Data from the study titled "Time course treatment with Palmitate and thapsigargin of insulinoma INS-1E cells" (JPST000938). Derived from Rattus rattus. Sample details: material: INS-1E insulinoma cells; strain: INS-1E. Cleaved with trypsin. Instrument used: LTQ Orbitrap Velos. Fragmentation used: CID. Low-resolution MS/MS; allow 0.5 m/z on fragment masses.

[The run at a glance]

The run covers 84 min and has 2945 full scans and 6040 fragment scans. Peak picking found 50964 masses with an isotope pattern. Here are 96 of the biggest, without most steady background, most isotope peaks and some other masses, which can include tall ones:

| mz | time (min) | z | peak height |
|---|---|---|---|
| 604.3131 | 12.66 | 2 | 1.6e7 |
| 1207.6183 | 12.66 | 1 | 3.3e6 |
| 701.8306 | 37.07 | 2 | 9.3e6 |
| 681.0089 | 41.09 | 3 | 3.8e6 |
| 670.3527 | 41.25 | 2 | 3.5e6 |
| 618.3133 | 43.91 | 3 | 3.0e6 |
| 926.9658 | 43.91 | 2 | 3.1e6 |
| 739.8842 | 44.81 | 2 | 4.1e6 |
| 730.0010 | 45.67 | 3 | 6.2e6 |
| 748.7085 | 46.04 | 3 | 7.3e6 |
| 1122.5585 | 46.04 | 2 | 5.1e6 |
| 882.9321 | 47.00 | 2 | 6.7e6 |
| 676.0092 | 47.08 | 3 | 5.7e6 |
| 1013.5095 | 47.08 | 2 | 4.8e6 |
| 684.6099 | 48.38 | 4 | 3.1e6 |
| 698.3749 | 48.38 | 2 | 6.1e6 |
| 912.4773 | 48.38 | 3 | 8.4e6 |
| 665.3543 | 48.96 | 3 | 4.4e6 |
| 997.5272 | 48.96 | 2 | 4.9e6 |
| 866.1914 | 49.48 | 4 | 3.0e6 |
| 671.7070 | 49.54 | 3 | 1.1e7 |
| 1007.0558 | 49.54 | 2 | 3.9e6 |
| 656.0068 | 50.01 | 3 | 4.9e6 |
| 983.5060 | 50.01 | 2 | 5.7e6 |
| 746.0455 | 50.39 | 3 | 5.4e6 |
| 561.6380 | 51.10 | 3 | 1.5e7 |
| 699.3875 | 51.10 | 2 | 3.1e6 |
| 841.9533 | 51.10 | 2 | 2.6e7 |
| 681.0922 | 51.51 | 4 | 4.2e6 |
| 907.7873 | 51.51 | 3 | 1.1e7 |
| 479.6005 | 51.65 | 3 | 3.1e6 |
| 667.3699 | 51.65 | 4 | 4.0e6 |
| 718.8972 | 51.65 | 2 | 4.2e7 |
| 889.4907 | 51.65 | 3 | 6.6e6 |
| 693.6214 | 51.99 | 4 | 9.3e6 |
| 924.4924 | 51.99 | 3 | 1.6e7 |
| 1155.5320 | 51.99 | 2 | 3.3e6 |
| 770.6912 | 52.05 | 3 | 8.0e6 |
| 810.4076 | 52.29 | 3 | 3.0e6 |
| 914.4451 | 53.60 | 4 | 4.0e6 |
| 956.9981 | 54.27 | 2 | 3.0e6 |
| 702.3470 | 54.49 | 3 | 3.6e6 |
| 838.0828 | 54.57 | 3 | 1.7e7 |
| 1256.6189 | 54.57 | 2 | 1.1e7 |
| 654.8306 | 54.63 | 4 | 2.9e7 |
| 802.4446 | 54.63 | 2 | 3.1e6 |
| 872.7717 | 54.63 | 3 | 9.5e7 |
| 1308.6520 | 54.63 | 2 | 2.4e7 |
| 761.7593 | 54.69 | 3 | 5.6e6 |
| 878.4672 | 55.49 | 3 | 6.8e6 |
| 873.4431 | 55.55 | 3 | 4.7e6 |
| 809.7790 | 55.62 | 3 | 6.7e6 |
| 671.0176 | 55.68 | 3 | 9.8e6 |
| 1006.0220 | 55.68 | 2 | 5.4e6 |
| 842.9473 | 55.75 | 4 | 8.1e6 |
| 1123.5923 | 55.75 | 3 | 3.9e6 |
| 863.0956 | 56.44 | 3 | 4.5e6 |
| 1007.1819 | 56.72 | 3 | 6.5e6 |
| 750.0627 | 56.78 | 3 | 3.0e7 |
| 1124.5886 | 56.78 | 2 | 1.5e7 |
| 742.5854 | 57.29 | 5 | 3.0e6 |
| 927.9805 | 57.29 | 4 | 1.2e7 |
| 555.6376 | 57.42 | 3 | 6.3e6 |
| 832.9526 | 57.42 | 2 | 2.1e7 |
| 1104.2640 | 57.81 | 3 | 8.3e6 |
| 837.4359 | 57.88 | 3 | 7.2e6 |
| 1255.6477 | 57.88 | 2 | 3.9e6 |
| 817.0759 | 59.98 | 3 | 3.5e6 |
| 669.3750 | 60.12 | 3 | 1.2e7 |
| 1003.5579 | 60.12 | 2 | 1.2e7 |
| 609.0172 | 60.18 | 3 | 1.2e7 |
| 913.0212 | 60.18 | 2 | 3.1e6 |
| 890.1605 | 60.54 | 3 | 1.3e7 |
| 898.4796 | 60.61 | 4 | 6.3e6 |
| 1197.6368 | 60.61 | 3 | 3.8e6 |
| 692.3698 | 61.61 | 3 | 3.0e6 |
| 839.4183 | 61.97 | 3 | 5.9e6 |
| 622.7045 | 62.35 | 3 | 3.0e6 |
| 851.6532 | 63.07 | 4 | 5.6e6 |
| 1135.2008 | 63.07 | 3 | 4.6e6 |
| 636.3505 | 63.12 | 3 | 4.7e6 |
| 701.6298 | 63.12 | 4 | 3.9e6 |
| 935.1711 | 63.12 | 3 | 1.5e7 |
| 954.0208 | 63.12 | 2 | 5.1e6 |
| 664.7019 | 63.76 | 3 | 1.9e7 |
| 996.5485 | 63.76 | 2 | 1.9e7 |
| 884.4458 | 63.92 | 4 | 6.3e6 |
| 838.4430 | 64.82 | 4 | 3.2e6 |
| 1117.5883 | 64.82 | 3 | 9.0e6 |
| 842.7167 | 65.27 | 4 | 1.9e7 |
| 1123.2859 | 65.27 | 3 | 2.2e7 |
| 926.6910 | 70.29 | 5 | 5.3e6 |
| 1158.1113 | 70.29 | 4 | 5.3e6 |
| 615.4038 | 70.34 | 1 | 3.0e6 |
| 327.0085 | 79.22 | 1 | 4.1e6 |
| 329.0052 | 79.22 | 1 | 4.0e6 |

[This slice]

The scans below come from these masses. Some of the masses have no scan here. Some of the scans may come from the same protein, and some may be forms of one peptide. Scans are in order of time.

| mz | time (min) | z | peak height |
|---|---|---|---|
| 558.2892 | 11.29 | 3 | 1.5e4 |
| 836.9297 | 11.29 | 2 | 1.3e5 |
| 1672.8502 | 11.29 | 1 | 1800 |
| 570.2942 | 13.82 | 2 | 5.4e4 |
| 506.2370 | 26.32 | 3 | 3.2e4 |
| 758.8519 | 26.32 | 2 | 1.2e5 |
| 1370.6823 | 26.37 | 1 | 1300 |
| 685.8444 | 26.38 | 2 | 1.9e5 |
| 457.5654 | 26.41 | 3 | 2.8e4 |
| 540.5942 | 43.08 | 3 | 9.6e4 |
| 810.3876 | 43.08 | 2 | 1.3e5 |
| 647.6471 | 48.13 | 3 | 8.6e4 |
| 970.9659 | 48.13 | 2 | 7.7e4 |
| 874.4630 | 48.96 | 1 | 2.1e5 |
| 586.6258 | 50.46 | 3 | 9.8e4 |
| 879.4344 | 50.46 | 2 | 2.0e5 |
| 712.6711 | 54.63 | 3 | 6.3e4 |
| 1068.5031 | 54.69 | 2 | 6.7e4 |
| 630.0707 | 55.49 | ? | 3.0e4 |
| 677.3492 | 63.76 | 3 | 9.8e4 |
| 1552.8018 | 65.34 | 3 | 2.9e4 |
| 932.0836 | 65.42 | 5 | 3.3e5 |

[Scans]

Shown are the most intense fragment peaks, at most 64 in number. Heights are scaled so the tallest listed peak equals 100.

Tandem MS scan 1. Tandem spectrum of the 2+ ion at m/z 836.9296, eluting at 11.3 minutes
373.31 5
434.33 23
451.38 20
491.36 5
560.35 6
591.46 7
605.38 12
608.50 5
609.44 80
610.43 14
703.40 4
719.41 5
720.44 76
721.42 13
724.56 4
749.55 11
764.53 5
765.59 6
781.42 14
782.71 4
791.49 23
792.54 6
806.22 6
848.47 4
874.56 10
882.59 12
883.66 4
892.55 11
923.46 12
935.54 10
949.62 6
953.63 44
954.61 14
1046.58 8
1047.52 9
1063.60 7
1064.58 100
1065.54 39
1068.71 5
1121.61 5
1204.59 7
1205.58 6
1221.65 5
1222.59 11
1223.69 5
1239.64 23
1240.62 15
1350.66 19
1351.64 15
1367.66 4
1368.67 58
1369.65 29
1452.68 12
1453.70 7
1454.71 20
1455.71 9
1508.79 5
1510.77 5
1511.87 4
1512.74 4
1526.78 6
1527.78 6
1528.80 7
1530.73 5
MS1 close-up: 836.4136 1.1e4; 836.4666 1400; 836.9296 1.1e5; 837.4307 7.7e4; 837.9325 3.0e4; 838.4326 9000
Peptide call: (itraq8)-EGNDATGDGTK(itraq8) [confident]
Assignments: 434.33 is b_1 | 451.38 is y_1 | 491.36 is b_2 | 591.46 is y_3-H2O | 605.38 is b_3 | 609.44 is y_3 | 610.43 is y_3 iso1 | 703.40 is b_4-NH3 | 720.44 is b_4 | 721.42 is b_4 iso1 | 724.56 is y_4 | 764.53 is y_5-NH3 | 781.42 is y_5 | 791.49 is b_5 | 792.54 is b_5 iso1 | 874.56 is b_6-H2O | 882.59 is y_6 | 883.66 is y_6 iso1 | 892.55 is b_6 | 935.54 is y_7-H2O | 949.62 is b_7 | 953.63 is y_7 | 954.61 is y_7 iso1 | 1046.58 is b_8-H2O | 1047.52 is b_8-NH3 | 1064.58 is b_8 | 1065.54 is b_8 iso1 | 1068.71 is y_8 | 1121.61 is b_9 | 1204.59 is b_10-H2O | 1221.65 is y_10-H2O | 1222.59 is b_10 | 1223.69 is b_10 iso1 | 1239.64 is y_10 | 1240.62 is y_10 iso1

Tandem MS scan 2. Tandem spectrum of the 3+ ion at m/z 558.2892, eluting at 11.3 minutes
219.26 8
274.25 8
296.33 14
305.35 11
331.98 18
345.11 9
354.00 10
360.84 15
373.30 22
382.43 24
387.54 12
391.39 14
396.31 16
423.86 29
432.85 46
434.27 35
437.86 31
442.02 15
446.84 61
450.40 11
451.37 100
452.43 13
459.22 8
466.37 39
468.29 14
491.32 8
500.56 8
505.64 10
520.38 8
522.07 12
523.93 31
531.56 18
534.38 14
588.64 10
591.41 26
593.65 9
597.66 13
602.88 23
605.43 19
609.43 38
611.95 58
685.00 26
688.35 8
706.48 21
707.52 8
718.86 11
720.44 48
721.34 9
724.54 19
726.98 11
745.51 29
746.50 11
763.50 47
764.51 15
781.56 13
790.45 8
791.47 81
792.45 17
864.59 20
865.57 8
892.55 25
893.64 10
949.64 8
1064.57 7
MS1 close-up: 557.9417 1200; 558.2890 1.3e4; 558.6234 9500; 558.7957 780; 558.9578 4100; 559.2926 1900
Same neutral mass as scan 1, at another charge and at about the same time. The peaks in common include that scan's b_5, b_6, b_7, b_8, y_1, y_3, y_4 and y_5.
Peptide call: (itraq8)-EGNDATGDGTK(itraq8) [confident]
Assignments: 305.35 is y_3^2 | 391.39 is y_5^2 | 396.31 is b_5^2 | 432.85 is y_6-H2O^2 | 434.27 is b_1 | 437.86 is b_6-H2O^2 | 442.02 is y_6^2 | 446.84 is b_6^2 | 451.37 is y_1 | 452.43 is y_1 iso1 | 466.37 is b_7-H2O^2 | 491.32 is b_2 | 523.93 is b_8-H2O^2 | 591.41 is y_3-H2O | 602.88 is b_10-H2O^2 | 605.43 is b_3 | 609.43 is y_3 | 611.95 is b_10^2 | 706.48 is y_4-H2O | 720.44 is b_4 | 721.34 is b_4 iso1 | 724.54 is y_4 | 781.56 is y_5 | 791.47 is b_5 | 792.45 is b_5 iso1 | 892.55 is b_6 | 893.64 is b_6 iso1 | 949.64 is b_7 | 1064.57 is b_8

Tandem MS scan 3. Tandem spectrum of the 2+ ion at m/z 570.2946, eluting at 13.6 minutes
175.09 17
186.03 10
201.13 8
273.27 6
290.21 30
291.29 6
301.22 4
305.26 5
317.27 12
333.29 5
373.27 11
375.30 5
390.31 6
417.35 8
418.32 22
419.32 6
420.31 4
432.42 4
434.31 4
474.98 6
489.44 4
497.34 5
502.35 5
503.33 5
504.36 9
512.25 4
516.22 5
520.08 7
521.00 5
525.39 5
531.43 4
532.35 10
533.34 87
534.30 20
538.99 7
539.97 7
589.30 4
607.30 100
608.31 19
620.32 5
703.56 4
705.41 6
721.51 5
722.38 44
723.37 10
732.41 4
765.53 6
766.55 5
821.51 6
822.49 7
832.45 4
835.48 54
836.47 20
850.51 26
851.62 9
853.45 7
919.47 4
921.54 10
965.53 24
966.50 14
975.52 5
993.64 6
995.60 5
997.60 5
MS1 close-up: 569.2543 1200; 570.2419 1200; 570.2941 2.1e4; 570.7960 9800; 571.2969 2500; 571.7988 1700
Peptide call: (itraq8)-DLSSEER [tentative]; (itraq8)-DLSEESR [doubtful]
The fragments do not clearly separate these candidates.
Assignments (best match): 175.09 is y_1 | 420.31 is b_1 | 502.35 is y_4-H2O | 533.34 is b_2 | 534.30 is b_2 iso1 | 589.30 is y_5-H2O | 607.30 is y_5 | 608.31 is y_5 iso1 | 620.32 is b_3 | 836.47 is b_5 | 965.53 is b_6 | 966.50 is b_6 iso1

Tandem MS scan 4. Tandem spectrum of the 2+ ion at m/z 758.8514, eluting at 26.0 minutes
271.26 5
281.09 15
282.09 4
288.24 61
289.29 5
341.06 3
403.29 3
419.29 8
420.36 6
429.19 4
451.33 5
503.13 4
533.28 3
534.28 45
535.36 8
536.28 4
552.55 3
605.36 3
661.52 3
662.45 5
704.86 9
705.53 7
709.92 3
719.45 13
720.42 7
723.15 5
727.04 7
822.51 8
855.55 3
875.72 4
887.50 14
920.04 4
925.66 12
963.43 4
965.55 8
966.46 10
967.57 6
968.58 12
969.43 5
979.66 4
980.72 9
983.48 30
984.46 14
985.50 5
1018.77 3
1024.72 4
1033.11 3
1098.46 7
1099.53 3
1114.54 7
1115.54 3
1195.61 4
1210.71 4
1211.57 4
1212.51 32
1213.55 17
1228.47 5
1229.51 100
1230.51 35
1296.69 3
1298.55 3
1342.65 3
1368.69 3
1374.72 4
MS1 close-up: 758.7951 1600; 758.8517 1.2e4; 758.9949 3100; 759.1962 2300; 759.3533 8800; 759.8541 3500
Peptide call: (itraq8)-NDQC(cam)YEDIR [confident]
Assignments: 271.26 is y_2-NH3 | 288.24 is y_2 | 403.29 is y_3 | 419.29 is b_1 | 534.28 is b_2 | 535.36 is b_2 iso1 | 662.45 is b_3 | 822.51 is b_4 | 966.46 is y_7-NH3 | 968.58 is b_5-NH3 | 969.43 is b_5-NH3 iso1 | 983.48 is y_7 | 984.46 is y_7 iso1 | 985.50 is b_5 | 1098.46 is y_8 | 1099.53 is y_8 iso1 | 1114.54 is b_6 | 1115.54 is b_6 iso1 | 1211.57 is b_7-H2O | 1212.51 is b_7-NH3 | 1213.55 is b_7-NH3 iso1 | 1229.51 is b_7 | 1230.51 is b_7 iso1 | 1342.65 is b_8

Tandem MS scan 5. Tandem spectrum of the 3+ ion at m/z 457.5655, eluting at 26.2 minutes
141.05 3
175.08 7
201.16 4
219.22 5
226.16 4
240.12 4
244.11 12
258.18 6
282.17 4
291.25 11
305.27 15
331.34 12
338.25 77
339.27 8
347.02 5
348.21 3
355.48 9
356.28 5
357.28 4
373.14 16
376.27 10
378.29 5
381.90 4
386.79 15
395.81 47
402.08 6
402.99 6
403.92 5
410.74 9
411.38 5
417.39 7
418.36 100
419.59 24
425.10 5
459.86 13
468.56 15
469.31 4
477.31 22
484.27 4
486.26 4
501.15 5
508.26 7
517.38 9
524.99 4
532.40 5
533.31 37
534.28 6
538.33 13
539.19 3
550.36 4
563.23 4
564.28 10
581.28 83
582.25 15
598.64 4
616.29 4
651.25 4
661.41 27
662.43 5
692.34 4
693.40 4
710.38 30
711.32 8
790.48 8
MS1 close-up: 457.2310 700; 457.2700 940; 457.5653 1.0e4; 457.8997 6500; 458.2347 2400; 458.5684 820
Peptide call: (itraq8)-LDQEQDYR [confident]
Assignments: 175.08 is y_1 | 291.25 is y_4^2 | 331.34 is b_3^2 | 338.25 is y_2 | 386.79 is b_4-H2O^2 | 395.81 is b_4^2 | 410.74 is y_6-H2O^2 | 418.36 is b_1 | 459.86 is b_5^2 | 477.31 is y_7^2 | 517.38 is b_6^2 | 533.31 is b_2 | 534.28 is b_2 iso1 | 564.28 is y_4-NH3 | 581.28 is y_4 | 582.25 is y_4 iso1 | 661.41 is b_3 | 662.43 is b_3 iso1 | 692.34 is y_5-H2O | 710.38 is y_5 | 711.32 is y_5 iso1 | 790.48 is b_4

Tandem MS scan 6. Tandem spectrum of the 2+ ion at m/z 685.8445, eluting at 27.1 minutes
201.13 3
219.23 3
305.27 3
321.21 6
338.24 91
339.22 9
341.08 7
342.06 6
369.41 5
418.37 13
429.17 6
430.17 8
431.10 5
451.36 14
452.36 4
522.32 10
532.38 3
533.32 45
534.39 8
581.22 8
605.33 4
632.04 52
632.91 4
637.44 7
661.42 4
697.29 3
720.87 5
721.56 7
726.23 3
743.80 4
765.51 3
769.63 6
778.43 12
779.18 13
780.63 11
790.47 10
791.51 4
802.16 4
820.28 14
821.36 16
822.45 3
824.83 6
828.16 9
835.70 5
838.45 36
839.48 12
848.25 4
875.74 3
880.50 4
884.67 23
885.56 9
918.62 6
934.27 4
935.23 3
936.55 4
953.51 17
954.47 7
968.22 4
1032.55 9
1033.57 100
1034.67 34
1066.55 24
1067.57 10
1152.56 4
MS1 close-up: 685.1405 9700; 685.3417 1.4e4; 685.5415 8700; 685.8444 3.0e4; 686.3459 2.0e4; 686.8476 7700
Same neutral mass as scan 5, at another charge. The peaks in common include that scan's b_1, b_2, b_3, b_4 and y_2.
Peptide call: (itraq8)-LDQEQDYR [confident]
Assignments: 321.21 is y_2-NH3 | 338.24 is y_2 | 418.37 is b_1 | 533.32 is b_2 | 534.39 is b_2 iso1 | 661.42 is b_3 | 790.47 is b_4 | 791.51 is b_4 iso1 | 821.36 is y_6-NH3 | 822.45 is y_6-NH3 iso1 | 838.45 is y_6 | 839.48 is y_6 iso1 | 918.62 is b_5 | 953.51 is y_7 | 954.47 is y_7 iso1 | 1033.57 is b_6 | 1034.67 is b_6 iso1

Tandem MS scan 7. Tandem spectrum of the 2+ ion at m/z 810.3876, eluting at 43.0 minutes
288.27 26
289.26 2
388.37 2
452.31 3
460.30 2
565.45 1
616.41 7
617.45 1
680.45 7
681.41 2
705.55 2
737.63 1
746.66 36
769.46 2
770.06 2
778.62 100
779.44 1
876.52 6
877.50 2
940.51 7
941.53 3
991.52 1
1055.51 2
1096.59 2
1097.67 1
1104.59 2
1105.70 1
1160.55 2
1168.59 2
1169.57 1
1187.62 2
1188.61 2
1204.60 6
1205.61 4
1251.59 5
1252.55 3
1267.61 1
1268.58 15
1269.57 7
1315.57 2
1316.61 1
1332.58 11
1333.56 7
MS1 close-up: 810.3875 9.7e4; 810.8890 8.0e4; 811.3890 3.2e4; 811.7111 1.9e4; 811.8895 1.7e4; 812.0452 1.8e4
Peptide call: (itraq8)-M(ox)IDM(ox)GFEGDIR [confident]
Assignments: 288.27 is y_2 | 452.31 is b_1 | 460.30 is y_4 | 680.45 is b_3 | 681.41 is b_3 iso1 | 940.51 is y_8 | 941.53 is y_8 iso1 | 1055.51 is y_9 | 1160.55 is b_7 | 1168.59 is y_10 | 1169.57 is y_10 iso1 | 1315.57 is b_9-NH3 | 1316.61 is b_9-NH3 iso1 | 1332.58 is b_9 | 1333.56 is b_9 iso1

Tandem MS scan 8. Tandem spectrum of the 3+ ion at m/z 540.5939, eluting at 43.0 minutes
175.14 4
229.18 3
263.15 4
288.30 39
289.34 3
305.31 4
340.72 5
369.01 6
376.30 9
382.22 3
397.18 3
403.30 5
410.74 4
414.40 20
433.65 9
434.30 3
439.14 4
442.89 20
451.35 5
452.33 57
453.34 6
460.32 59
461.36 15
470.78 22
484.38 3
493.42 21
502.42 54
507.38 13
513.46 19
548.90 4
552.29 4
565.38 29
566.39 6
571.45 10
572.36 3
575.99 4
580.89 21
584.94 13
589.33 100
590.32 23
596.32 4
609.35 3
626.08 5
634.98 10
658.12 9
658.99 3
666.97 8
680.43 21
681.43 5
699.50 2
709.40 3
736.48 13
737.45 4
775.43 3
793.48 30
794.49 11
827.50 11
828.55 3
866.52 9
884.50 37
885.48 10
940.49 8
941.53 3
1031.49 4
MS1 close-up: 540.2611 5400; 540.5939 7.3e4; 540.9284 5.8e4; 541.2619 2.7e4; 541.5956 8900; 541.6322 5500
The same neutral mass as scan 7, at another charge and at about the same time. The peaks in common include that scan's b_1, b_3, y_2, y_4 and y_8.
Peptide call: (itraq8)-M(ox)IDM(ox)GFEGDIR [confident]
Assignments: 175.14 is y_1 | 288.30 is y_2 | 369.01 is y_6^2 | 397.18 is y_7^2 | 403.30 is y_3 | 414.40 is b_4^2 | 442.89 is b_5^2 | 452.33 is b_1 | 453.34 is b_1 iso1 | 460.32 is y_4 | 461.36 is y_4 iso1 | 470.78 is y_8^2 | 507.38 is b_6-H2O^2 | 565.38 is b_2 | 566.39 is b_2 iso1 | 580.89 is b_7^2 | 584.94 is y_10^2 | 589.33 is y_5 | 590.32 is y_5 iso1 | 609.35 is b_8^2 | 658.12 is b_9-H2O^2 | 666.97 is b_9^2 | 680.43 is b_3 | 681.43 is b_3 iso1 | 736.48 is y_6 | 737.45 is y_6 iso1 | 775.43 is y_7-H2O | 793.48 is y_7 | 794.49 is y_7 iso1 | 827.50 is b_4 | 828.55 is b_4 iso1 | 866.52 is b_5-H2O | 884.50 is b_5 | 885.48 is b_5 iso1 | 940.49 is y_8 | 941.53 is y_8 iso1 | 1031.49 is b_6

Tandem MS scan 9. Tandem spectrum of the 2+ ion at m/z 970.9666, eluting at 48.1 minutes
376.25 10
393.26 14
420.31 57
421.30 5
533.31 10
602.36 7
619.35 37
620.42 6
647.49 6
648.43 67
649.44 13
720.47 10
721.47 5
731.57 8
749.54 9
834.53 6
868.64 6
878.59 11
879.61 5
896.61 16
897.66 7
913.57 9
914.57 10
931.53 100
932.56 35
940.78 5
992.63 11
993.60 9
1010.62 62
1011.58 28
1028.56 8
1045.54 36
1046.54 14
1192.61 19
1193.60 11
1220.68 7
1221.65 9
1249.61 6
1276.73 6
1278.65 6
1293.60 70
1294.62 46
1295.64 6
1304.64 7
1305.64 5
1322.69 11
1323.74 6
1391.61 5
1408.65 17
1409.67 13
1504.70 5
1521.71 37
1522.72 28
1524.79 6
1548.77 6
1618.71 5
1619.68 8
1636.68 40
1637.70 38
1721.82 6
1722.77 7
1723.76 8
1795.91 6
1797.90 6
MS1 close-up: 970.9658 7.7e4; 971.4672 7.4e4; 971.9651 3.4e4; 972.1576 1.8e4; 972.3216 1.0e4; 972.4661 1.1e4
Peptide call: (itraq8)-DLDTFNPNTPEW(diox)R [fairly confident]
Assignments: 376.25 is y_2-NH3 | 393.26 is y_2 | 420.31 is b_1 | 421.30 is b_1 iso1 | 533.31 is b_2 | 602.36 is y_4-NH3 | 619.35 is y_4 | 647.49 is y_10^2 | 648.43 is b_3 | 649.44 is b_3 iso1 | 720.47 is y_5 | 731.57 is b_4-H2O | 749.54 is b_4 | 834.53 is y_6 | 868.64 is a_5 | 878.59 is b_5-H2O | 879.61 is b_5-H2O iso1 | 896.61 is b_5 | 897.66 is b_5 iso1 | 913.57 is y_7-H2O | 931.53 is y_7 | 932.56 is y_7 iso1 | 992.63 is b_6-H2O | 1010.62 is b_6 | 1011.58 is b_6 iso1 | 1028.56 is y_8-NH3 | 1045.54 is y_8 | 1046.54 is y_8 iso1 | 1192.61 is y_9 | 1193.60 is y_9 iso1 | 1221.65 is b_8 | 1276.73 is y_10-NH3 | 1293.60 is y_10 | 1294.62 is y_10 iso1 | 1304.64 is b_9-H2O | 1322.69 is b_9 | 1323.74 is b_9 iso1 | 1391.61 is y_11-NH3 | 1408.65 is y_11 | 1409.67 is y_11 iso1 | 1504.70 is y_12-NH3 | 1521.71 is y_12 | 1522.72 is y_12 iso1 | 1548.77 is b_11

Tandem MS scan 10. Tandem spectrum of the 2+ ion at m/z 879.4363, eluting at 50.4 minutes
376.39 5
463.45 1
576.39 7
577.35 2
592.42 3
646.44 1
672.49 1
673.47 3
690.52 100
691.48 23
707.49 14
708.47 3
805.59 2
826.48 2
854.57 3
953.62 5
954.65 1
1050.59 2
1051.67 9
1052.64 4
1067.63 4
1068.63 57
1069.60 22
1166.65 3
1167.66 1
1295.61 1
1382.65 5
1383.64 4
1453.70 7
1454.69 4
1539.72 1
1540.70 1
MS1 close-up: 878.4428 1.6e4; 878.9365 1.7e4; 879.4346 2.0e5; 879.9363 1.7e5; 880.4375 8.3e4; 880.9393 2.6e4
Peptide call: (itraq8)-ASEDFVDPW(diox)TVR [fairly confident]
Assignments: 376.39 is b_1 | 463.45 is b_2 | 576.39 is y_4-NH3 | 577.35 is y_4-NH3 iso1 | 592.42 is b_3 | 672.49 is y_5-H2O | 673.47 is y_5-NH3 | 690.52 is y_5 | 691.48 is y_5 iso1 | 707.49 is b_4 | 708.47 is b_4 iso1 | 805.59 is y_6 | 854.57 is b_5 | 953.62 is b_6 | 954.65 is b_6 iso1 | 1050.59 is b_7-H2O | 1051.67 is y_8 | 1052.64 is y_8 iso1 | 1068.63 is b_7 | 1069.60 is b_7 iso1 | 1166.65 is y_9 | 1167.66 is y_9 iso1 | 1382.65 is y_11

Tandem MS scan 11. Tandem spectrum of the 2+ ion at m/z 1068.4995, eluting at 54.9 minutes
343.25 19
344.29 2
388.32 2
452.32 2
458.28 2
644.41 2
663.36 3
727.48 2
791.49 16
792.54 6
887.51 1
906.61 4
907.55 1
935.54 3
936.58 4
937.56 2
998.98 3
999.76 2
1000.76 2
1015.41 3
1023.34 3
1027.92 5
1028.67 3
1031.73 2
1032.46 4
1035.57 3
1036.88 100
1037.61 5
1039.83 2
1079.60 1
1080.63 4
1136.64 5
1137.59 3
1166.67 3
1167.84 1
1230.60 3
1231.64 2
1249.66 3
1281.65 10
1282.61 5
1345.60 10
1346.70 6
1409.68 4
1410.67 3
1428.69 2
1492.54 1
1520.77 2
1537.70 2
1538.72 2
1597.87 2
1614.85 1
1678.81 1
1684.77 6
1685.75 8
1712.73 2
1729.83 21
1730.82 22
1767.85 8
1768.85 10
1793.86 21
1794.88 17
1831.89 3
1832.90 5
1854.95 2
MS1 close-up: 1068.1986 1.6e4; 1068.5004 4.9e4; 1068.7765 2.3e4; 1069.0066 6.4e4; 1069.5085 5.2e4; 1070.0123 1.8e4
Peptide call: (itraq8)-M(ox)FQC(cam)ITEDFSVDPAR [confident]
Assignments: 343.25 is y_3 | 452.32 is b_1 | 458.28 is y_4 | 644.41 is y_6 | 791.49 is y_7 | 792.54 is y_7 iso1 | 906.61 is y_8 | 907.55 is y_8 iso1 | 1035.57 is y_9 | 1136.64 is y_10 | 1137.59 is y_10 iso1 | 1230.60 is b_7 | 1249.66 is y_11 | 1345.60 is b_8 | 1346.70 is b_8 iso1 | 1409.68 is y_12 | 1410.67 is y_12 iso1 | 1537.70 is y_13 | 1538.72 is y_13 iso1 | 1678.81 is b_11 | 1684.77 is y_14 | 1685.75 is y_14 iso1 | 1793.86 is b_12 | 1794.88 is b_12 iso1

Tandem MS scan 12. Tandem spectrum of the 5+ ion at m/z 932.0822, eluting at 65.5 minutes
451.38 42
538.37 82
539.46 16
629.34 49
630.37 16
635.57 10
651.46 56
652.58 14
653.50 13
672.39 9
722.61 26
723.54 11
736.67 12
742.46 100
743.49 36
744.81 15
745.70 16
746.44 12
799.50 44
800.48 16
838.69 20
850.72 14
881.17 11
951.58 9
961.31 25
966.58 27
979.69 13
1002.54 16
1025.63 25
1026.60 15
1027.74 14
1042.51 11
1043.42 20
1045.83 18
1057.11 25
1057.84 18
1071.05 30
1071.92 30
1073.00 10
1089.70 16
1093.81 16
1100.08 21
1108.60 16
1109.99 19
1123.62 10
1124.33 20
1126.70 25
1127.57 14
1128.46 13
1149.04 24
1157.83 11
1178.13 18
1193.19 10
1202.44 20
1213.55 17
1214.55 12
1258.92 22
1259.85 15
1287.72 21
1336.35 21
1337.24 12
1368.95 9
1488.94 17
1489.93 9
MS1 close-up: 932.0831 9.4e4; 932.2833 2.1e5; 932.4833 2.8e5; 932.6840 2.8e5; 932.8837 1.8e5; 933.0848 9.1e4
Peptide call: (ac)-M(ox)RGPELGPETSM(ox)EGDVLDTLEALGYK(itraq8)GPLLEEQALSK(itraq8) [confident]
Assignments: 451.38 is y_1 | 538.37 is y_2 | 539.46 is y_2 iso1 | 629.34 is b_5 | 630.37 is b_5 iso1 | 651.46 is y_3 | 652.58 is y_3 iso1 | 722.61 is y_4 | 723.54 is y_4 iso1 | 742.46 is b_6 | 743.49 is b_6 iso1 | 799.50 is b_7 | 800.48 is b_7 iso1 | 881.17 is b_16^2 | 961.31 is y_12^2 | 966.58 is y_21^3 | 979.69 is y_6 | 1025.63 is b_9 | 1026.60 is b_9 iso1 | 1045.83 is b_19^2 | 1126.70 is b_10 | 1127.57 is b_10 iso1 | 1149.04 is y_26^3 | 1193.19 is b_22-H2O^2 | 1202.44 is b_22^2 | 1213.55 is b_11 | 1214.55 is b_11 iso1 | 1258.92 is b_23^2 | 1368.95 is b_25^2 | 1488.94 is y_11 | 1489.93 is y_11 iso1

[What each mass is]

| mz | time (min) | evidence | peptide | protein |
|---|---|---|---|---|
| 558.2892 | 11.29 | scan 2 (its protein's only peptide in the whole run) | (itraq8)-EGNDATGDGTK(itraq8) | Nars1 (rests on one peptide) |
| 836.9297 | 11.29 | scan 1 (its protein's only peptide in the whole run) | (itraq8)-EGNDATGDGTK(itraq8) | Nars1 (rests on one peptide) |
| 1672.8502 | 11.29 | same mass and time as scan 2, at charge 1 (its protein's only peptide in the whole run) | (itraq8)-EGNDATGDGTK(itraq8) | Nars1 (rests on one peptide) |
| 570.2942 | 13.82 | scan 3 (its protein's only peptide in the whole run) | (itraq8)-DLSSEER (only a guess) | Ppip5k2, if the peptide is right (rests on one peptide) |
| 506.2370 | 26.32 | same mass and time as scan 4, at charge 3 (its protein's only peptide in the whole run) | (itraq8)-NDQC(cam)YEDIR | Coro1b (rests on one peptide) |
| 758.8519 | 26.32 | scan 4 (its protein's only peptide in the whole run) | (itraq8)-NDQC(cam)YEDIR | Coro1b (rests on one peptide) |
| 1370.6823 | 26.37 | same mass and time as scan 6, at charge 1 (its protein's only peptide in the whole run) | (itraq8)-LDQEQDYR | Afdn (rests on one peptide) |
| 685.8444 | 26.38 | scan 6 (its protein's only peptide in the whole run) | (itraq8)-LDQEQDYR | Afdn (rests on one peptide) |
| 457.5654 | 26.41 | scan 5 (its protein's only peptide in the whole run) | (itraq8)-LDQEQDYR | Afdn (rests on one peptide) |
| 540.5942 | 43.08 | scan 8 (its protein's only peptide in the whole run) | (itraq8)-M(ox)IDM(ox)GFEGDIR | Ddx41 (rests on one peptide) |
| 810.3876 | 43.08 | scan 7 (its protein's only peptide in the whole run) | (itraq8)-M(ox)IDM(ox)GFEGDIR | Ddx41 (rests on one peptide) |
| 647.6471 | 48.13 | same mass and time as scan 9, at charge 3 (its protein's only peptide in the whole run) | (itraq8)-DLDTFNPNTPEW(diox)R | Sorcs2 (rests on one peptide) |
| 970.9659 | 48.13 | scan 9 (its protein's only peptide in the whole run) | (itraq8)-DLDTFNPNTPEW(diox)R | Sorcs2 (rests on one peptide) |
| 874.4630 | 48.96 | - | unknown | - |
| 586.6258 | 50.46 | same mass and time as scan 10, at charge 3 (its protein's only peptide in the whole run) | (itraq8)-ASEDFVDPW(diox)TVR | Wars1 (rests on one peptide) |
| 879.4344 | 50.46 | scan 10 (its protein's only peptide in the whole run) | (itraq8)-ASEDFVDPW(diox)TVR | Wars1 (rests on one peptide) |
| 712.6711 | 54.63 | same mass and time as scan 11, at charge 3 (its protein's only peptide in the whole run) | (itraq8)-M(ox)FQC(cam)ITEDFSVDPAR | Pdxp (rests on one peptide) |
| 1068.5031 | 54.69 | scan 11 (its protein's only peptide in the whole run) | (itraq8)-M(ox)FQC(cam)ITEDFSVDPAR | Pdxp (rests on one peptide) |
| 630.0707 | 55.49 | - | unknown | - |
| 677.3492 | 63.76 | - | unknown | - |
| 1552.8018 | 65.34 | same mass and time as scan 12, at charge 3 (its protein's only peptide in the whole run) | (ac)-M(ox)RGPELGPETSM(ox)EGDVLDTLEALGYK(itraq8)GPLLEEQALSK(itraq8) | Fam98b (rests on one peptide) |
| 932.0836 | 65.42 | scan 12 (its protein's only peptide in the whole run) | (ac)-M(ox)RGPELGPETSM(ox)EGDVLDTLEALGYK(itraq8)GPLLEEQALSK(itraq8) | Fam98b (rests on one peptide) |